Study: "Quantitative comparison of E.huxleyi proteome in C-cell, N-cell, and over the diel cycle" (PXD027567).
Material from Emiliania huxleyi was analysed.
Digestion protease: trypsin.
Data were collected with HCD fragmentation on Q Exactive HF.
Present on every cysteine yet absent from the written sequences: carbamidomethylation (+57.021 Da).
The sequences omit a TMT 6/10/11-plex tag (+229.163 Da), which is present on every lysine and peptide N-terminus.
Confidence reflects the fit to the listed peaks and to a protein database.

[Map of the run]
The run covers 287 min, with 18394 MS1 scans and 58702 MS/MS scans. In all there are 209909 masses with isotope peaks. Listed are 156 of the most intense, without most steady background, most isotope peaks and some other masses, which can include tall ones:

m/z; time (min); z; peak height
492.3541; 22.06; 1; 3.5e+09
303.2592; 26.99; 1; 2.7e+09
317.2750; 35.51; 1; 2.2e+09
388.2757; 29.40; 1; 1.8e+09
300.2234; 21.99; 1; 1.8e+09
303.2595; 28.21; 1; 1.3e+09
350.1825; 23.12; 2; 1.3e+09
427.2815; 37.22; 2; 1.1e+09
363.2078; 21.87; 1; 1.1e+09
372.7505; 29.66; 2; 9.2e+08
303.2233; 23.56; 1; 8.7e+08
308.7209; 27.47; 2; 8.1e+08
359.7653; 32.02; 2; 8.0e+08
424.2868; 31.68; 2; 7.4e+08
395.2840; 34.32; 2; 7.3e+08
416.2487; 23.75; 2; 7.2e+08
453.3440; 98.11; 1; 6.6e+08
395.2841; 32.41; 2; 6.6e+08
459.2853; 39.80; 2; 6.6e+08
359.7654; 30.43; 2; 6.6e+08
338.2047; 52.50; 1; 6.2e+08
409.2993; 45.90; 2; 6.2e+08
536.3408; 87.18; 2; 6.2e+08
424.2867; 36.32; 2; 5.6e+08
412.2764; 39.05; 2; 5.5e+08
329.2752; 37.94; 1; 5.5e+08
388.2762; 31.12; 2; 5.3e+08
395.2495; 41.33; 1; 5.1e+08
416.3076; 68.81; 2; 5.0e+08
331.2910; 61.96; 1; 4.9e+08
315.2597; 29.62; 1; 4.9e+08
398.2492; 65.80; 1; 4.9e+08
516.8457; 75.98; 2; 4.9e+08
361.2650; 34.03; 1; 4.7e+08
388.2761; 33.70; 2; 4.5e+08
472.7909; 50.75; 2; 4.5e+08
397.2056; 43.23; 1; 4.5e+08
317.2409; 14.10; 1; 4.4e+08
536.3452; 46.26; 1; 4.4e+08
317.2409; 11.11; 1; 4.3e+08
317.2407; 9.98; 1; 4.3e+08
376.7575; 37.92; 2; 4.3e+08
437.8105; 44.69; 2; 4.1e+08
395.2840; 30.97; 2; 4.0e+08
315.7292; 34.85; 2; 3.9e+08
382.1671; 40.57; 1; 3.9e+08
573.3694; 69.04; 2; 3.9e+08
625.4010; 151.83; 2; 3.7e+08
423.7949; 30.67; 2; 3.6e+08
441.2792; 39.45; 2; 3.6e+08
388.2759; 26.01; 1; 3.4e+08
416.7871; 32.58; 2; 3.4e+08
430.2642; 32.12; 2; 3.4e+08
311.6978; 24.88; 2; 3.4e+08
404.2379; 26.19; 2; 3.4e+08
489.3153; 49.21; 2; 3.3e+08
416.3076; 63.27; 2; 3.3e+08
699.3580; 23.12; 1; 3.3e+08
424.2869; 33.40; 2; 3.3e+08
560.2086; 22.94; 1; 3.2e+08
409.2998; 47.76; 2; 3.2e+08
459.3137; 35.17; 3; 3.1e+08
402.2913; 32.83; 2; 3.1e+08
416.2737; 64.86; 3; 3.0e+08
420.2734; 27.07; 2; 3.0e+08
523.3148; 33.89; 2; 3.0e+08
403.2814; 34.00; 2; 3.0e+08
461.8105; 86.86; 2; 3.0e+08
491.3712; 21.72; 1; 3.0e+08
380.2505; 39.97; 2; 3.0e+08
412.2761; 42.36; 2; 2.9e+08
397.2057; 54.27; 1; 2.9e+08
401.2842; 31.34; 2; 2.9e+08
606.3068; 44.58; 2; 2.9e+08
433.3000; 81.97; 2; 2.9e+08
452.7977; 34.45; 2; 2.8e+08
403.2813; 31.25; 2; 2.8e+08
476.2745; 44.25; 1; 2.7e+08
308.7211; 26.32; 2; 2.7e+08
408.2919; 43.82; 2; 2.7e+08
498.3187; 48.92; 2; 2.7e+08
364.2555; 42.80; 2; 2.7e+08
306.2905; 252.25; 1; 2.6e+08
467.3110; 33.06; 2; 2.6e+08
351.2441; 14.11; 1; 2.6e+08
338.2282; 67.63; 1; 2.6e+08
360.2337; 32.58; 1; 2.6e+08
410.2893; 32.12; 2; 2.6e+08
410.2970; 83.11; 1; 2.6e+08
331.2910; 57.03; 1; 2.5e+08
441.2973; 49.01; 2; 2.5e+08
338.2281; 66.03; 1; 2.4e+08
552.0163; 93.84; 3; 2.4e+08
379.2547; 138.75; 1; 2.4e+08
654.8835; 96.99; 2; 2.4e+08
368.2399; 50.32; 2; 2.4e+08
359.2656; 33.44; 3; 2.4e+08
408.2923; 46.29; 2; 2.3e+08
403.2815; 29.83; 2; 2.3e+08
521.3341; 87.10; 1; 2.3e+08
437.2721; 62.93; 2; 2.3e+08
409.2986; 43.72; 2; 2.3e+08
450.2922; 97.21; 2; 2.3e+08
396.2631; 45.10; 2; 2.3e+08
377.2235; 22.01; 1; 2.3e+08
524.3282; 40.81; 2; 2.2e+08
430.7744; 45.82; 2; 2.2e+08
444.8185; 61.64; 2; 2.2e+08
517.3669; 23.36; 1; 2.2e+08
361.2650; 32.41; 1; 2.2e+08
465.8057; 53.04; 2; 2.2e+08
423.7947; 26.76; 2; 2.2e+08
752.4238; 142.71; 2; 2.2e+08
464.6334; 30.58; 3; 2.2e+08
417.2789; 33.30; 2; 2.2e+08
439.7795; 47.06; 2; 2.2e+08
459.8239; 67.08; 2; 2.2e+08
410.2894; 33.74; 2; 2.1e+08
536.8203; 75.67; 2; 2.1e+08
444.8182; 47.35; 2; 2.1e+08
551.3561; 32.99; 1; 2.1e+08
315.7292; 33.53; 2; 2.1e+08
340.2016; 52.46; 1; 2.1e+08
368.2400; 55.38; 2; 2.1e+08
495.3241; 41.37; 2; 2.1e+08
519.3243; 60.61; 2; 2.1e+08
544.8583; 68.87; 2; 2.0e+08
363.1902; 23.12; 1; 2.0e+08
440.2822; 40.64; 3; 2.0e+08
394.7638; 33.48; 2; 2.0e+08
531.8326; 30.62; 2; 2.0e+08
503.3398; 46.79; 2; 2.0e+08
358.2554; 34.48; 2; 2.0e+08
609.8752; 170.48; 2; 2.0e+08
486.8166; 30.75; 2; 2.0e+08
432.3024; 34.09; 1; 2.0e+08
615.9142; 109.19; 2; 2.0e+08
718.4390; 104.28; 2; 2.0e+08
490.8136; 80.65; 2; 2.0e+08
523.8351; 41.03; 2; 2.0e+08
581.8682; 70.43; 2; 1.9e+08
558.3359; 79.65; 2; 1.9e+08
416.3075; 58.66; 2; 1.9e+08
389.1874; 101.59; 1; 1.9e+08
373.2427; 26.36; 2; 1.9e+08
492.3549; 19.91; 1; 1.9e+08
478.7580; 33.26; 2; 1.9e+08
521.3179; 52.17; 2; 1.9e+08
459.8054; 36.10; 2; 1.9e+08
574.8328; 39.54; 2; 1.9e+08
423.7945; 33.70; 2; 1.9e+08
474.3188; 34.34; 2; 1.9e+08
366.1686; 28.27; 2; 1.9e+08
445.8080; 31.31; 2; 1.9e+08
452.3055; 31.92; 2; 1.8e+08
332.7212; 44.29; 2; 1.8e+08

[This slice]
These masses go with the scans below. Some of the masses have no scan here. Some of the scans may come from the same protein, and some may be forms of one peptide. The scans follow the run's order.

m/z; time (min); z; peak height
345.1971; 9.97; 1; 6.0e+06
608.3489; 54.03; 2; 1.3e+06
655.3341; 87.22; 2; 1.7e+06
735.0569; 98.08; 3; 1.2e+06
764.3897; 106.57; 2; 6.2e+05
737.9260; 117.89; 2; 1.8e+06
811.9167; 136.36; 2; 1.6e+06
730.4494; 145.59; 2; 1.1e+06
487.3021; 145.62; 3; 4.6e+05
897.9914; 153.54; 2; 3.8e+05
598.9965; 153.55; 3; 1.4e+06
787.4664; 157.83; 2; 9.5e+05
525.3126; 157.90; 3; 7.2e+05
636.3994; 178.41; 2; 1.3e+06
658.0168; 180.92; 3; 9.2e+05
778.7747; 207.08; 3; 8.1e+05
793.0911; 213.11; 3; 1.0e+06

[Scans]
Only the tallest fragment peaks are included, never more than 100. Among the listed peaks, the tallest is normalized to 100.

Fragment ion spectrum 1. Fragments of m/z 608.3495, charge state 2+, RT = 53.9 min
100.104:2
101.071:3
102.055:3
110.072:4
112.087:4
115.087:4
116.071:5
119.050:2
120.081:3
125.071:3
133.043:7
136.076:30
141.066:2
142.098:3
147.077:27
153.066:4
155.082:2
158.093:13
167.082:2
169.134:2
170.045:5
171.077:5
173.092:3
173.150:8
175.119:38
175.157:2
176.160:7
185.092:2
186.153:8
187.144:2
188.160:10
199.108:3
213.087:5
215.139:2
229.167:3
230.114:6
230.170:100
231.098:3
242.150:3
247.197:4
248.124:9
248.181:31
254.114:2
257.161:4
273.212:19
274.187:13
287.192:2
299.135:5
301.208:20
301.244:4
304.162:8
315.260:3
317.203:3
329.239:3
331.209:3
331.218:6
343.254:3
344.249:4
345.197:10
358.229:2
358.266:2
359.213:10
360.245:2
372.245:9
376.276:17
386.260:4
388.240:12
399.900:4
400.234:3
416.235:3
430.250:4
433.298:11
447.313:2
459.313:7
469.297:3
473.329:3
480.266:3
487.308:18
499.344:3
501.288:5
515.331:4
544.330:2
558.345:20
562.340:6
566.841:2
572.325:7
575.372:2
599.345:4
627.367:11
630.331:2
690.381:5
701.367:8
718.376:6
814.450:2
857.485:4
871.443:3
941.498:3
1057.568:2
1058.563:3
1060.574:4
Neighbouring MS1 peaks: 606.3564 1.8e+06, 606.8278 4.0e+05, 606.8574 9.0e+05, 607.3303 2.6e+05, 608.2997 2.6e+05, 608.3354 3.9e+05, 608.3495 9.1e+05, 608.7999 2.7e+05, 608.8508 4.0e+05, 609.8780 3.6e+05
Putative IDs:
#1 EAAAELQVR (strong)
From: Nucleosome assembly protein (EHUX00137_LOCUS5721, A0A7S3W1P2)
Peak annotations:
* 101.07 = immonium Q
* 102.06 = immonium E
* 112.09 = immonium R-NH3
* 158.09 = y1-NH3
* 175.12 = y1
* 230.17 = cleaved tag
* 257.16 = y2-NH3
* 274.19 = y2
* 331.22 = a1
* 359.21 = b1
* 430.25 = b2
* 501.29 = b3
* 515.33 = y4
* 544.33 = a4
* 572.33 = b4
* 599.35 = precursor-H2O 2+
* 701.37 = b5
* 814.45 = b6
* 857.49 = y8

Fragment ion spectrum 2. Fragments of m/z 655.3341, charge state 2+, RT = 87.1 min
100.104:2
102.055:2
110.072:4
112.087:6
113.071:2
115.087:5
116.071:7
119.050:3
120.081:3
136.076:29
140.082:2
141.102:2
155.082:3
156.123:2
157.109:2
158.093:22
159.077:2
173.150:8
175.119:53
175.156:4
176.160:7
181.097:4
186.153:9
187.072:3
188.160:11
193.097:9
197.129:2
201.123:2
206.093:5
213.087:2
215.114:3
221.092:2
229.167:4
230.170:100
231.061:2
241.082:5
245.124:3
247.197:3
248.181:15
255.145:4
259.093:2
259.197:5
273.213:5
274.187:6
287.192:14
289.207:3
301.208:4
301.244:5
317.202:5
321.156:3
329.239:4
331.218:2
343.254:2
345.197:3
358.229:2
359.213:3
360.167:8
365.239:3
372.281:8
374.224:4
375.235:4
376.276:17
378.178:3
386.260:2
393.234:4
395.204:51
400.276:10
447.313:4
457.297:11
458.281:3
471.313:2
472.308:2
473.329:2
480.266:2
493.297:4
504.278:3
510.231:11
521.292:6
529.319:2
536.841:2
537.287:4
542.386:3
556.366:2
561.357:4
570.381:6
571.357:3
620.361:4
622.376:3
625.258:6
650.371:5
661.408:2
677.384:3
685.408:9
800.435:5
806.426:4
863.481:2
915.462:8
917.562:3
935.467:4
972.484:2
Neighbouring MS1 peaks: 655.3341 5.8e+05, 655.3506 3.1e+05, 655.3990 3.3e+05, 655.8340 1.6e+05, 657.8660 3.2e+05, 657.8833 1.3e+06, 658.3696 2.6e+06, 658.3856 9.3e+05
Putative IDs:
#1 GLGLDDDGYR (very strong)
From: HIT domain-containing protein (EMIHUDRAFT_436305, R1E452)
Peak annotations:
* 112.09 = immonium R-NH3
* 136.08 = immonium Y
* 157.11 = y1-H2O
* 158.09 = y1-NH3
* 175.12 = y1
* 230.17 = cleaved tag
* 259.20 = a1
* 287.19 = b1
* 321.16 = y2-NH3
* 372.28 = a2
* 378.18 = y3-NH3
* 395.20 = y3
* 400.28 = b2
* 457.30 = b3
* 510.23 = y4
* 542.39 = a4
* 570.38 = b4
* 625.26 = y5
* 685.41 = b5
* 800.44 = b6
* 915.46 = b7
* 972.48 = b8

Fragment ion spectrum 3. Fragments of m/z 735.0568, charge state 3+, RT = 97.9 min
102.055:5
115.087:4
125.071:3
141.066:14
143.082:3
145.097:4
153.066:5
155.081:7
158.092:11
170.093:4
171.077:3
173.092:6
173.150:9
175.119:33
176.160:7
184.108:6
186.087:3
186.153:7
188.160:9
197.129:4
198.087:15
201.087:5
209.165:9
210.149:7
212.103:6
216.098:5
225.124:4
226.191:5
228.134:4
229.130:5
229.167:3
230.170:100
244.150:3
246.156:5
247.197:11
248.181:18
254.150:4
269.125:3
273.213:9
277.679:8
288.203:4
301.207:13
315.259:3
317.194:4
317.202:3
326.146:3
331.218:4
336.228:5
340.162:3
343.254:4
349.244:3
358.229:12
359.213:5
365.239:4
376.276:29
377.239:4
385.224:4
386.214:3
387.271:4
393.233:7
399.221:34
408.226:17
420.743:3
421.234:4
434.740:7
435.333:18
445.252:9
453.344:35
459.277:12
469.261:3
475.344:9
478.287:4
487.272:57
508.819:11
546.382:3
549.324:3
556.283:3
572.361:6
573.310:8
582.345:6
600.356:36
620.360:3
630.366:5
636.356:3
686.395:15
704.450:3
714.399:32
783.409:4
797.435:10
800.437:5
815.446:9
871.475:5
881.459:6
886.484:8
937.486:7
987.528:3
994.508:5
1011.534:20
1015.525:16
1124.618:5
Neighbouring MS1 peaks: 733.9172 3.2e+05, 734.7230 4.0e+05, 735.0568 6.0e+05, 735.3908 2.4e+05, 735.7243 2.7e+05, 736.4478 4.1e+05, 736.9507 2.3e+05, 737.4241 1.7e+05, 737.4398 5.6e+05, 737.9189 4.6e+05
Putative IDs:
#1 AGELNTAELGM[Oxidation]ANLQQAAR (strong)
From: STI1 domain-containing protein (EHUX00137_LOCUS33531, R1EZC9)
Peak annotations:
* 102.06 = immonium E
* 158.09 = y1-NH3
* 175.12 = y1
* 229.13 = y2-NH3
* 230.17 = cleaved tag
* 246.16 = y2
* 273.21 = a1
* 301.21 = b1
* 317.19 = y3
* 358.23 = b2
* 445.25 = y4
* 459.28 = a3
* 469.26 = b3-H2O
* 487.27 = b3
* 556.28 = y5-NH3
* 572.36 = a4
* 573.31 = y5
* 582.35 = b4-H2O
* 600.36 = b4
* 686.40 = y6
* 714.40 = b5
* 783.41 = y7-NH3
* 797.44 = b6-H2O
* 800.44 = y7
* 815.45 = b6
* 871.48 = y8
* 886.48 = b7
* 987.53 = a8
* 1011.53 = y10-CH4SO
* 1015.53 = b8
* 1124.62 = y11-CH4SO

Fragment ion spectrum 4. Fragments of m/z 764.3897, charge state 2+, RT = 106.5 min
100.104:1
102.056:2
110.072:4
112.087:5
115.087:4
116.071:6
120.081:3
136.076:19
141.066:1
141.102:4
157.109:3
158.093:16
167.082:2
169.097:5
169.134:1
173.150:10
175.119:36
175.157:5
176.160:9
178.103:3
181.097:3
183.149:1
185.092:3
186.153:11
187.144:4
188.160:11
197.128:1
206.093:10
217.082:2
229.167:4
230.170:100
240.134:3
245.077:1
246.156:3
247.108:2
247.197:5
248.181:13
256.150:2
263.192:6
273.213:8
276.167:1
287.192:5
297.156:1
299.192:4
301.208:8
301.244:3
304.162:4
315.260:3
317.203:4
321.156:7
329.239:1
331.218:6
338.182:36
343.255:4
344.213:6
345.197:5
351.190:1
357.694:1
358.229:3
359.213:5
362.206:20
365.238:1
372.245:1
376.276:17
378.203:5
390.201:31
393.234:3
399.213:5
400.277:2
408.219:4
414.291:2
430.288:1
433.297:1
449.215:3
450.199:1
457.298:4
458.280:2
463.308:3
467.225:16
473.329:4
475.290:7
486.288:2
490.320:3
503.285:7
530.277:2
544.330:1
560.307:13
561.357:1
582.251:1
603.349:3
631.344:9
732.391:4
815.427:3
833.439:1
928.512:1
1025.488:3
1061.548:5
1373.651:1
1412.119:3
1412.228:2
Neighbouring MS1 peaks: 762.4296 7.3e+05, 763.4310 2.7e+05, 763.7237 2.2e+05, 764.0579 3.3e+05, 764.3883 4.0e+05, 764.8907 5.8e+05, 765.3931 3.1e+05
Putative IDs:
#1 CIGATTLDEYR (very strong)
From: ATP-dependent chaperone ClpB (EHUX00137_LOCUS20687, A0A7S3SH47)
Peak annotations:
* 102.06 = immonium E
* 112.09 = immonium R-NH3
* 136.08 = immonium Y
* 157.11 = y1-H2O
* 158.09 = y1-NH3
* 175.12 = y1
* 230.17 = cleaved tag
* 321.16 = y2-NH3
* 338.18 = y2
* 362.21 = a1
* 390.20 = b1
* 449.22 = y7 2+
* 450.20 = y3-NH3
* 467.23 = y3
* 475.29 = a2
* 503.29 = b2
* 560.31 = b3
* 582.25 = y4
* 603.35 = a4
* 631.34 = b4
* 732.39 = b5
* 815.43 = b6-H2O
* 833.44 = b6
* 928.51 = b7-H2O
* 1025.49 = y9
* 1061.55 = b8

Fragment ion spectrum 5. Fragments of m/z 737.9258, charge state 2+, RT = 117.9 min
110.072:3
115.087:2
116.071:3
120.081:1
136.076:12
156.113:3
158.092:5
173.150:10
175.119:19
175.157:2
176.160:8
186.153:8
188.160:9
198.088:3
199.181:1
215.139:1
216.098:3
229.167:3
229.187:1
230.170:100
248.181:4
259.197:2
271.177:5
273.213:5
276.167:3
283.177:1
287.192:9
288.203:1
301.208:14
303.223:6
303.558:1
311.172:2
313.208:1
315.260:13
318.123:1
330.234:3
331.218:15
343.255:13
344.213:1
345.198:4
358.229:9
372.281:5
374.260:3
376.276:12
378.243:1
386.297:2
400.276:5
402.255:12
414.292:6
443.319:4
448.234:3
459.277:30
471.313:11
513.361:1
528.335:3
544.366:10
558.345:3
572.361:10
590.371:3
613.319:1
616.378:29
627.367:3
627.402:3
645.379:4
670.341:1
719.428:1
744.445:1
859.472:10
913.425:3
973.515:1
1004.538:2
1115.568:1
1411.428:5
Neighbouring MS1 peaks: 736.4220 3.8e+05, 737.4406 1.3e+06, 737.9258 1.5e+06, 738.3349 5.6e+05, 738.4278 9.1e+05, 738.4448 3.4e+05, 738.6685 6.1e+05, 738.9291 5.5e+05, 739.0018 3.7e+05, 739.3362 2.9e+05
Putative IDs:
#1 IQSSVDGGTLLR (very strong)
From: Uncharacterized protein (EMIHUDRAFT_463555, R1ED67)
Peak annotations:
* 158.09 = y1-NH3
* 175.12 = y1
* 198.09 = internal GGT-H2O
* 216.10 = internal GGT
* 230.17 = cleaved tag
* 271.18 = y2-NH3
* 288.20 = y2
* 315.26 = a1
* 343.26 = b1
* 443.32 = a2
* 471.31 = b2
* 558.35 = b3
* 616.38 = y6
* 627.37 = b4-H2O
* 645.38 = b4
* 744.45 = b5
* 859.47 = b6
* 973.52 = b8
* 1004.54 = y10
* 1115.57 = y11-NH3

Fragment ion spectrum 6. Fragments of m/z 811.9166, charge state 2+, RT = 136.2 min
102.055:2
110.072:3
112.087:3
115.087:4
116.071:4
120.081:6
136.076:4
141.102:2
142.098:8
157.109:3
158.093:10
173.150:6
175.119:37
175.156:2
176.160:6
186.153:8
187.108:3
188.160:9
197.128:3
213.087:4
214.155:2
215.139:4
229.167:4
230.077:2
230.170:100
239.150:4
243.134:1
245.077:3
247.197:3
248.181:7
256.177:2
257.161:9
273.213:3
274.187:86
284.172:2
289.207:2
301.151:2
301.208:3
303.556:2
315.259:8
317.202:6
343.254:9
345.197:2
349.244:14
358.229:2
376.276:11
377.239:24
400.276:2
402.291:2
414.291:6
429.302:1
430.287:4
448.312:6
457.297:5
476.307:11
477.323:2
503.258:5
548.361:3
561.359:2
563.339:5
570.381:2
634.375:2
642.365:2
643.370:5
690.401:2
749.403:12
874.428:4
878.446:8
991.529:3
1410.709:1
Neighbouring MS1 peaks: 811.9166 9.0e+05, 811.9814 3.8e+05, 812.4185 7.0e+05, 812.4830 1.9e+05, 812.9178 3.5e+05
Putative IDs:
#1 FVSADELEGGDVR (very strong)
From: Uncharacterized protein (EMIHUDRAFT_463555, R1ED67)
Peak annotations:
* 102.06 = immonium E
* 112.09 = immonium R-NH3
* 120.08 = immonium F
* 157.11 = y1-H2O
* 158.09 = y1-NH3
* 175.12 = y1
* 187.11 = internal VS
* 215.14 = internal EL-CO
* 230.08 = internal GGD
* 230.17 = cleaved tag
* 243.13 = internal EL
* 245.08 = internal DE
* 256.18 = y2-H2O
* 257.16 = y2-NH3
* 274.19 = y2
* 349.24 = a1
* 377.24 = b1
* 448.31 = a2
* 476.31 = b2
* 503.26 = y5
* 563.34 = b3
* 634.38 = b4
* 749.40 = b5
* 874.43 = y8
* 878.45 = b6
* 991.53 = b7

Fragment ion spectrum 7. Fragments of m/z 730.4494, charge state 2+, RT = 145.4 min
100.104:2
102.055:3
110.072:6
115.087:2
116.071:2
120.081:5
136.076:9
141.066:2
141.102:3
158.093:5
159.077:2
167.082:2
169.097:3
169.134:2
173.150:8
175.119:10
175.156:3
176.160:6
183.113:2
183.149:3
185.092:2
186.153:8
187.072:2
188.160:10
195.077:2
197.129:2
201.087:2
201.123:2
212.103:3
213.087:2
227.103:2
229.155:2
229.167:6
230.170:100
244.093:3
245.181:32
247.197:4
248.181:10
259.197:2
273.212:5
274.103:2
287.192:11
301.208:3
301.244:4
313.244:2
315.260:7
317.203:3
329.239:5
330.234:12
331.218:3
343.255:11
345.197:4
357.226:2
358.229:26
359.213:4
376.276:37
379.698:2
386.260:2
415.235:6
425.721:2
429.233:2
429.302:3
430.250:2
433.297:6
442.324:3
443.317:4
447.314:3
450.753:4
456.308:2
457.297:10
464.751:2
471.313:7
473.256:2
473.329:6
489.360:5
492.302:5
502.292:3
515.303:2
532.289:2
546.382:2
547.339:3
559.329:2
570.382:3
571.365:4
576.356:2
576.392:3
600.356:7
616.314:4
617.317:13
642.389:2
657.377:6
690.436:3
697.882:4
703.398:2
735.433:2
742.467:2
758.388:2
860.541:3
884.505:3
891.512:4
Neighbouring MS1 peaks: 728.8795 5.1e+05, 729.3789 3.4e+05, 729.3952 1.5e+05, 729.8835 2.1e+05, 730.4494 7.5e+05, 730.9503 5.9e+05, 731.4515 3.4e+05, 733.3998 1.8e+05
Putative IDs:
#1 GALEGLNSLK (very strong)
From: ATP-dependent chaperone ClpB (EHUX00137_LOCUS20687, A0A7S3SH47)
Peak annotations:
* 102.06 = immonium E
* 230.17 = cleaved tag
* 259.20 = a1
* 287.19 = b1
* 330.23 = a2
* 358.23 = b2
* 376.28 = y1
* 443.32 = a3
* 471.31 = b3
* 489.36 = y2
* 576.39 = y3
* 600.36 = b4
* 657.38 = b5
* 690.44 = y4
* 860.54 = y6
* 884.51 = b7

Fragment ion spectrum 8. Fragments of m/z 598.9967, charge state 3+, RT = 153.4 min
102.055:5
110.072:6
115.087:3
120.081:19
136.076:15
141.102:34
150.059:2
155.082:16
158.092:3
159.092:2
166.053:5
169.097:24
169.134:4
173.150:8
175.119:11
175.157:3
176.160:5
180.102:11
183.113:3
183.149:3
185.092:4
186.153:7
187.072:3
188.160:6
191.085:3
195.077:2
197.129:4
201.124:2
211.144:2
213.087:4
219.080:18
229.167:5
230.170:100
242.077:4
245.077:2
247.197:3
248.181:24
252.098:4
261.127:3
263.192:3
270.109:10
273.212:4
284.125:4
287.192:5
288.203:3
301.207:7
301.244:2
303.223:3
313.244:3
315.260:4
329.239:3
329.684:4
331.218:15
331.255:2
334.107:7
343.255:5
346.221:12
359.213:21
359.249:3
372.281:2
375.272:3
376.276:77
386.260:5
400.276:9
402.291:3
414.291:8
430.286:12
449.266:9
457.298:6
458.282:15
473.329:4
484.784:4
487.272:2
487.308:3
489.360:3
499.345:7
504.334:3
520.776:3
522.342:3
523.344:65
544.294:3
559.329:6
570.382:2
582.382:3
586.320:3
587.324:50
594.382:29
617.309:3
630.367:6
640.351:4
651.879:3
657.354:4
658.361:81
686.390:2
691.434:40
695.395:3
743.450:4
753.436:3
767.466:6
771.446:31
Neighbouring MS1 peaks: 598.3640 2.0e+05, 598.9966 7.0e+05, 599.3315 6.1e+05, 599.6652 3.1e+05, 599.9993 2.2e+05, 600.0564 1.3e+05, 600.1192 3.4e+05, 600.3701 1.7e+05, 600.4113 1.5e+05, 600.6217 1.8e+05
Putative IDs:
#1 EVEALM[Oxidation]ADPAFK (very strong)
From: STI1 domain-containing protein (EHUX00137_LOCUS33531, R1EZC9)
Peak annotations:
* 102.06 = immonium E
* 120.08 = immonium F
* 141.10 = internal PA-CO
* 169.10 = internal PA
* 185.09 = internal DP-CO
* 187.07 = internal AD
* 191.09 = internal M[Oxidation]A-CO
* 213.09 = internal DP
* 219.08 = internal M[Oxidation]A
* 230.17 = cleaved tag
* 261.13 = internal LM[Oxidation]
* 284.13 = internal ADP
* 331.22 = a1
* 334.11 = internal M[Oxidation]AD
* 346.22 = y4 2+
* 359.21 = b1
* 359.25 = y1-NH3
* 376.28 = y1
* 430.29 = a2
* 458.28 = b2
* 523.34 = y2
* 559.33 = a3
* 587.32 = b3
* 594.38 = y3
* 630.37 = a4
* 640.35 = b4-H2O
* 658.36 = b4
* 691.43 = y4
* 743.45 = a5
* 753.44 = b5-H2O
* 771.45 = b5

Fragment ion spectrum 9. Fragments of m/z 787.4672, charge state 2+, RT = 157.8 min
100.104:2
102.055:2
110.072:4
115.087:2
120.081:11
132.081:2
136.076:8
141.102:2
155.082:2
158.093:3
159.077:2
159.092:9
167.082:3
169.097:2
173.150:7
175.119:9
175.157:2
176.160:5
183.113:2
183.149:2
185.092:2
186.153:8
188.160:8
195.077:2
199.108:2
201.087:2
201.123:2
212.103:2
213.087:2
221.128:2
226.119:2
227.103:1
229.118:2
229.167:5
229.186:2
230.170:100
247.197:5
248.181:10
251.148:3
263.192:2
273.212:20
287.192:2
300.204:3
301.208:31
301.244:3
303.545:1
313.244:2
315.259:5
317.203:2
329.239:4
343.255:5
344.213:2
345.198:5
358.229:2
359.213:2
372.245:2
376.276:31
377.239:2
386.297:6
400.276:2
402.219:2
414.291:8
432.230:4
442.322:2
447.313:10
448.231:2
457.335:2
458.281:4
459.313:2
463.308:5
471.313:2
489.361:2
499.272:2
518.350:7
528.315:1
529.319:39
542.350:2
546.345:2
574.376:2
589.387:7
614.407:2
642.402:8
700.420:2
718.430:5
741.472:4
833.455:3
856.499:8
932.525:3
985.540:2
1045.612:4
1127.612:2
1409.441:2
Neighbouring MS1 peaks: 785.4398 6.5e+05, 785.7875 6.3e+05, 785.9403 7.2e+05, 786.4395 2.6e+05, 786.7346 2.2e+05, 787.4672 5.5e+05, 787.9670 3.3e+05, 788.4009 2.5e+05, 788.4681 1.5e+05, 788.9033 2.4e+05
Putative IDs:
#1 AIDLVDEAAAK (very strong)
From: ATP-dependent chaperone ClpB (EHUX00137_LOCUS20687, A0A7S3SH47)
Peak annotations:
* 102.06 = immonium E
* 230.17 = cleaved tag
* 273.21 = a1
* 301.21 = b1
* 376.28 = y1
* 386.30 = a2
* 414.29 = b2
* 447.31 = y2
* 518.35 = y3
* 529.32 = b3
* 589.39 = y4
* 614.41 = a4
* 642.40 = b4
* 700.42 = y5-H2O
* 718.43 = y5
* 741.47 = b5
* 833.46 = y6
* 856.50 = b6
* 932.53 = y7
* 985.54 = b7
* 1045.61 = y8
* 1127.61 = b9

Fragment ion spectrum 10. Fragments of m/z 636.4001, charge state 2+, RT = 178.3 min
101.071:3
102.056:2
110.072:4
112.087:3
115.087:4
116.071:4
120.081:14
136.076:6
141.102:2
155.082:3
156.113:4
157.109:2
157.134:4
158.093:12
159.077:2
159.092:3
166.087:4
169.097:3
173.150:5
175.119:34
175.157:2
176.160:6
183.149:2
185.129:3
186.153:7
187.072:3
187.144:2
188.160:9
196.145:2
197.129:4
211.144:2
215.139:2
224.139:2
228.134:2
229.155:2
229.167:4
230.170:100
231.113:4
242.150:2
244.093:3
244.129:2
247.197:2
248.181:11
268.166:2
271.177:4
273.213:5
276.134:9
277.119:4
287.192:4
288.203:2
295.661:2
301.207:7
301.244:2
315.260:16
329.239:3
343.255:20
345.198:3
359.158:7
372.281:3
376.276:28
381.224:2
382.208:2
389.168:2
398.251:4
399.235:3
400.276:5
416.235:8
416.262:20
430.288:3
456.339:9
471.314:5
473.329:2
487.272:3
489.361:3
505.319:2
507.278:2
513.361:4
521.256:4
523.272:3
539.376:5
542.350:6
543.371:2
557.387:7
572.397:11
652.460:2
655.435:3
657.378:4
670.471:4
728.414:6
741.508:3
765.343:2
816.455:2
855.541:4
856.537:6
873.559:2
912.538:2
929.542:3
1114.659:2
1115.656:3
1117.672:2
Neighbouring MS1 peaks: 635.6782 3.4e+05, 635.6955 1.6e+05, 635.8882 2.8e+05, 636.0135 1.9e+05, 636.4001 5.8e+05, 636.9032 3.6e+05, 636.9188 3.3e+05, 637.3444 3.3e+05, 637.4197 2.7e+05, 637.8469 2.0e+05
Putative IDs:
#1 ILTLADQLR (very strong)
From: ATP-dependent chaperone ClpB (EHUX00137_LOCUS20687, A0A7S3SH47)
Peak annotations:
* 101.07 = immonium Q
* 112.09 = immonium R-NH3
* 157.11 = y1-H2O
* 158.09 = y1-NH3
* 175.12 = y1
* 230.17 = cleaved tag
* 271.18 = y2-NH3
* 288.20 = y2
* 315.26 = a1
* 343.26 = b1
* 398.25 = y3-H2O
* 399.24 = y3-NH3
* 416.26 = y3
* 456.34 = b2
* 539.38 = b3-H2O
* 557.39 = b3
* 652.46 = b4-H2O
* 670.47 = b4
* 741.51 = b5
* 816.46 = y7
* 856.54 = b6
* 929.54 = y8

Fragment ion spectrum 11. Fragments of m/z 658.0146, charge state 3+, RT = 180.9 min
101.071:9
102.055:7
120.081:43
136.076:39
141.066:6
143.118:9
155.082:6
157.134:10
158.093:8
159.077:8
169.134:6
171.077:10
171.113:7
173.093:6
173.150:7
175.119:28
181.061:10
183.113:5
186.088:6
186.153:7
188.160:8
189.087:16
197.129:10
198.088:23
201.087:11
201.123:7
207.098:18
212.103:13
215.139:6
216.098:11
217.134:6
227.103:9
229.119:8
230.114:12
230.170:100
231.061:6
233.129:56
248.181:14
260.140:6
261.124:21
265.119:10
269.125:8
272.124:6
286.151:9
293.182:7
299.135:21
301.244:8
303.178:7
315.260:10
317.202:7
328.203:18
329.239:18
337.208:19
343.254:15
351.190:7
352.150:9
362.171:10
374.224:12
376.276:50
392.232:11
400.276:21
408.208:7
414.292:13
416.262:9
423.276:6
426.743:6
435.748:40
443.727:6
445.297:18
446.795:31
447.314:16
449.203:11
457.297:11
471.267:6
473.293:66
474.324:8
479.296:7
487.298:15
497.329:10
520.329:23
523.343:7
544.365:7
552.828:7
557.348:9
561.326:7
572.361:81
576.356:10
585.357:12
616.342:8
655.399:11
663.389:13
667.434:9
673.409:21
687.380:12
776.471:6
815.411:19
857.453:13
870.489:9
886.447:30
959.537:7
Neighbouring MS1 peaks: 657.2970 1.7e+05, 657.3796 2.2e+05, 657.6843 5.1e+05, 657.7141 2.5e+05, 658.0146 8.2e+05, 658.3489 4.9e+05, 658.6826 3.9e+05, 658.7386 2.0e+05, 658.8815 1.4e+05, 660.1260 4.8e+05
Putative IDs:
#1 VAGQDDAVEAVAEAIQR as its M+1 isotope (strong)
From: ATP-dependent chaperone ClpB (EHUX00137_LOCUS20687, A0A7S3SH47)
Peak annotations:
* 101.07 = immonium Q
* 102.06 = immonium E
* 158.09 = y1-NH3
* 175.12 = y1
* 230.17 = cleaved tag
* 286.15 = y2-NH3
* 301.24 = a1
* 303.18 = y2
* 329.24 = b1
* 400.28 = b2
* 416.26 = y3
* 457.30 = b3
* 487.30 = y4
* 585.36 = b4
* 616.34 = y5
* 687.38 = y6
* 815.41 = b6
* 886.45 = b7

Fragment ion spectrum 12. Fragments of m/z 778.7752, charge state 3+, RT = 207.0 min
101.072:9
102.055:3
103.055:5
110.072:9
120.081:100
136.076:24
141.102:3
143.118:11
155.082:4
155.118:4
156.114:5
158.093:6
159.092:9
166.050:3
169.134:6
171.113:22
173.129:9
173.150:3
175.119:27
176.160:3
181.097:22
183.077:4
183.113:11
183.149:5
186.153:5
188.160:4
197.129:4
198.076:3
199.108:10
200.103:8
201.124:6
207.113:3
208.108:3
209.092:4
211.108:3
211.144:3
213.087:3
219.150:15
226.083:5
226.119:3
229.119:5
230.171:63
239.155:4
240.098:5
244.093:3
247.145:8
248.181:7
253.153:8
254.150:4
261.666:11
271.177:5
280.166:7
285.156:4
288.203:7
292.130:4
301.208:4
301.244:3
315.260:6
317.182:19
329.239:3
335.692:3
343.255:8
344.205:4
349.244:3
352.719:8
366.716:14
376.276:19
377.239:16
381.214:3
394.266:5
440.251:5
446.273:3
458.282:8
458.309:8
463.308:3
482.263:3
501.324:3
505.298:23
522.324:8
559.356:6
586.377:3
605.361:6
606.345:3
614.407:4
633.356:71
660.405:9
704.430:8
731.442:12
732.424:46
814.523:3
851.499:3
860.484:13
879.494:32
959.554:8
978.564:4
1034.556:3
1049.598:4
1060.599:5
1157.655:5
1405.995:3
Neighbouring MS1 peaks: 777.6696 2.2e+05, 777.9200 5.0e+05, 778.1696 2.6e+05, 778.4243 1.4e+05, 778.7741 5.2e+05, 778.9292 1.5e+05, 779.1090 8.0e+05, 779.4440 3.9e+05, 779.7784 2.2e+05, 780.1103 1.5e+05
Putative IDs:
#1 FQQVFVAQPTVEATTGILR (very strong)
From: ATP-dependent chaperone ClpB (EHUX00137_LOCUS20687, A0A7S3SH47)
Peak annotations:
* 101.07 = immonium Q
* 102.06 = immonium E
* 120.08 = immonium F
* 143.12 = internal VA-CO
* 158.09 = y1-NH3
* 171.11 = internal VA
* 173.13 = internal TV-CO
* 175.12 = y1
* 181.10 = internal PT-H2O
* 183.11 = internal TV-H2O
* 199.11 = internal PT
* 200.10 = internal AQ
* 201.12 = internal TV
* 211.11 = internal VE-H2O
* 219.15 = internal VF-CO
* 226.12 = internal QP
* 229.12 = internal VE
* 230.17 = cleaved tag
* 247.15 = internal VF
* 271.18 = y2-NH3
* 288.20 = y2
* 349.24 = a1
* 377.24 = b1
* 458.31 = y4
* 505.30 = b2
* 559.36 = y5
* 605.36 = a3
* 633.36 = b3
* 660.41 = y6
* 704.43 = a4
* 731.44 = y7
* 732.42 = b4
* 851.50 = a5
* 860.48 = y8
* 879.49 = b5
* 959.55 = y9
* 978.56 = b6
* 1049.60 = b7
* 1060.60 = y10
* 1157.66 = y11

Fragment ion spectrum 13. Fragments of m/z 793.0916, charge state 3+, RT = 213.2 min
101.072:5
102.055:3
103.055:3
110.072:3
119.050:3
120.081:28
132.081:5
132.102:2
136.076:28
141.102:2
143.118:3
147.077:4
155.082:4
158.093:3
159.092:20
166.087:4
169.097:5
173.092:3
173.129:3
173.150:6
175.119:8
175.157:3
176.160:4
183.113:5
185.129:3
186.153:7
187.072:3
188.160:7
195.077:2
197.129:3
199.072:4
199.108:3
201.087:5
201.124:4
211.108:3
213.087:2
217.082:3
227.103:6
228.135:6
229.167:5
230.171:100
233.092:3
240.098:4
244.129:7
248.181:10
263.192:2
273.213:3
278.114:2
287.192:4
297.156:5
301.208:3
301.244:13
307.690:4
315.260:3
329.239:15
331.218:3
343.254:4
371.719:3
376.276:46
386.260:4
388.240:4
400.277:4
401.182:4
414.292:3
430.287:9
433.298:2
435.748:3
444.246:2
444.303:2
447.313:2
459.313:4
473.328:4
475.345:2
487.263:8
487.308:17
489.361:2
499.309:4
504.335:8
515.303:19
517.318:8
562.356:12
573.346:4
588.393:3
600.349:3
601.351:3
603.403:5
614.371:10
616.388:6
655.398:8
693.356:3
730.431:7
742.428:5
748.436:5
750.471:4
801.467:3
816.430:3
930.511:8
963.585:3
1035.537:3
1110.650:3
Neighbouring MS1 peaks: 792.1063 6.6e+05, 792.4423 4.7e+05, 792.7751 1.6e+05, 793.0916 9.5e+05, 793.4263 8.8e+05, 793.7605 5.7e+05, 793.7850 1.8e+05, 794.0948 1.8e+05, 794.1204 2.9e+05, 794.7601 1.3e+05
Putative IDs:
#1 VSAPASDEFAAVGQLM[Oxidation]AVGRR (very weak)
#2 AVSEEAEAAVGRAAARFAQSR as its M+1 isotope (very weak)
More than one sequence is compatible with the scan.
From: N-acetyltransferase domain-containing protein (EMIHUDRAFT_198075, R1BIE9), if the peptide is right
Peak annotations for the leading candidate:
* 101.07 = immonium Q
* 102.06 = immonium E
* 120.08 = immonium F
* 158.09 = y1-NH3
* 175.12 = y1
* 230.17 = cleaved tag
* 301.24 = a1
* 329.24 = b1
* 331.22 = y2
* 388.24 = y3
* 459.31 = a3
* 487.31 = b3
* 655.40 = b5
* 742.43 = b6
Probably co-isolated: GIDVQQVSLVINYDLPTNR (3+, m/z 791.77): b2 400.28, y4 487.26, b3 515.30, y5 600.35, b4 614.37

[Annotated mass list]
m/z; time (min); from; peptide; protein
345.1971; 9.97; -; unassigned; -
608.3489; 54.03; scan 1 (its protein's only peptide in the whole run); EAAAELQVR; Nucleosome assembly protein (A0A7S3W1P2) (rests on one peptide)
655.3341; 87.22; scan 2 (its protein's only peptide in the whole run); GLGLDDDGYR; HIT domain-containing protein (R1E452) (rests on one peptide)
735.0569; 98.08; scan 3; AGELNTAELGM[Oxidation]ANLQQAAR; STI1 domain-containing protein (R1EZC9)
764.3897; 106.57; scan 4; CIGATTLDEYR; ATP-dependent chaperone ClpB (A0A7S3SH47)
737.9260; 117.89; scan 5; IQSSVDGGTLLR; Uncharacterized protein (R1ED67)
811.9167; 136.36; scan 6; FVSADELEGGDVR; Uncharacterized protein (R1ED67)
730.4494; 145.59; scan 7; GALEGLNSLK; ATP-dependent chaperone ClpB (A0A7S3SH47)
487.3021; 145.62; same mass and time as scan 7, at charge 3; GALEGLNSLK; ATP-dependent chaperone ClpB (A0A7S3SH47)
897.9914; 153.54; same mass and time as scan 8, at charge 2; EVEALM[Oxidation]ADPAFK; STI1 domain-containing protein (R1EZC9)
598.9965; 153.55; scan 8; EVEALM[Oxidation]ADPAFK; STI1 domain-containing protein (R1EZC9)
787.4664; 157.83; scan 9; AIDLVDEAAAK; ATP-dependent chaperone ClpB (A0A7S3SH47)
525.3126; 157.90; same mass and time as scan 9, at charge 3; AIDLVDEAAAK; ATP-dependent chaperone ClpB (A0A7S3SH47)
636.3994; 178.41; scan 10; ILTLADQLR; ATP-dependent chaperone ClpB (A0A7S3SH47)
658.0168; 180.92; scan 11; VAGQDDAVEAVAEAIQR as its M+1 isotope; ATP-dependent chaperone ClpB (A0A7S3SH47)
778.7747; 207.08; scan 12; FQQVFVAQPTVEATTGILR; ATP-dependent chaperone ClpB (A0A7S3SH47)
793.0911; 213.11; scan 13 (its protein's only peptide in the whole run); VSAPASDEFAAVGQLM[Oxidation]AVGRR (only a guess); N-acetyltransferase domain-containing protein (R1BIE9), if the peptide is right (rests on one peptide)

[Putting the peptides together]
- Scans 3 and 8: 2 peptides of STI1 domain-containing protein (EHUX00137_LOCUS33531, R1EZC9). These scans cover residues 155-173 and 193-204 of its 287 residues.
- Scans 4, 7, 9, 10, 11 and 12: 6 peptides of ATP-dependent chaperone ClpB (EHUX00137_LOCUS20687, A0A7S3SH47). These scans cover residues 40-50, 63-81, 120-130, 199-208, 294-302 and 305-321 of its 402 residues.
- Scans 5 and 6: 2 peptides of Uncharacterized protein (EMIHUDRAFT_463555, R1ED67). These scans cover residues 243-254 and 317-329 of its 352 residues.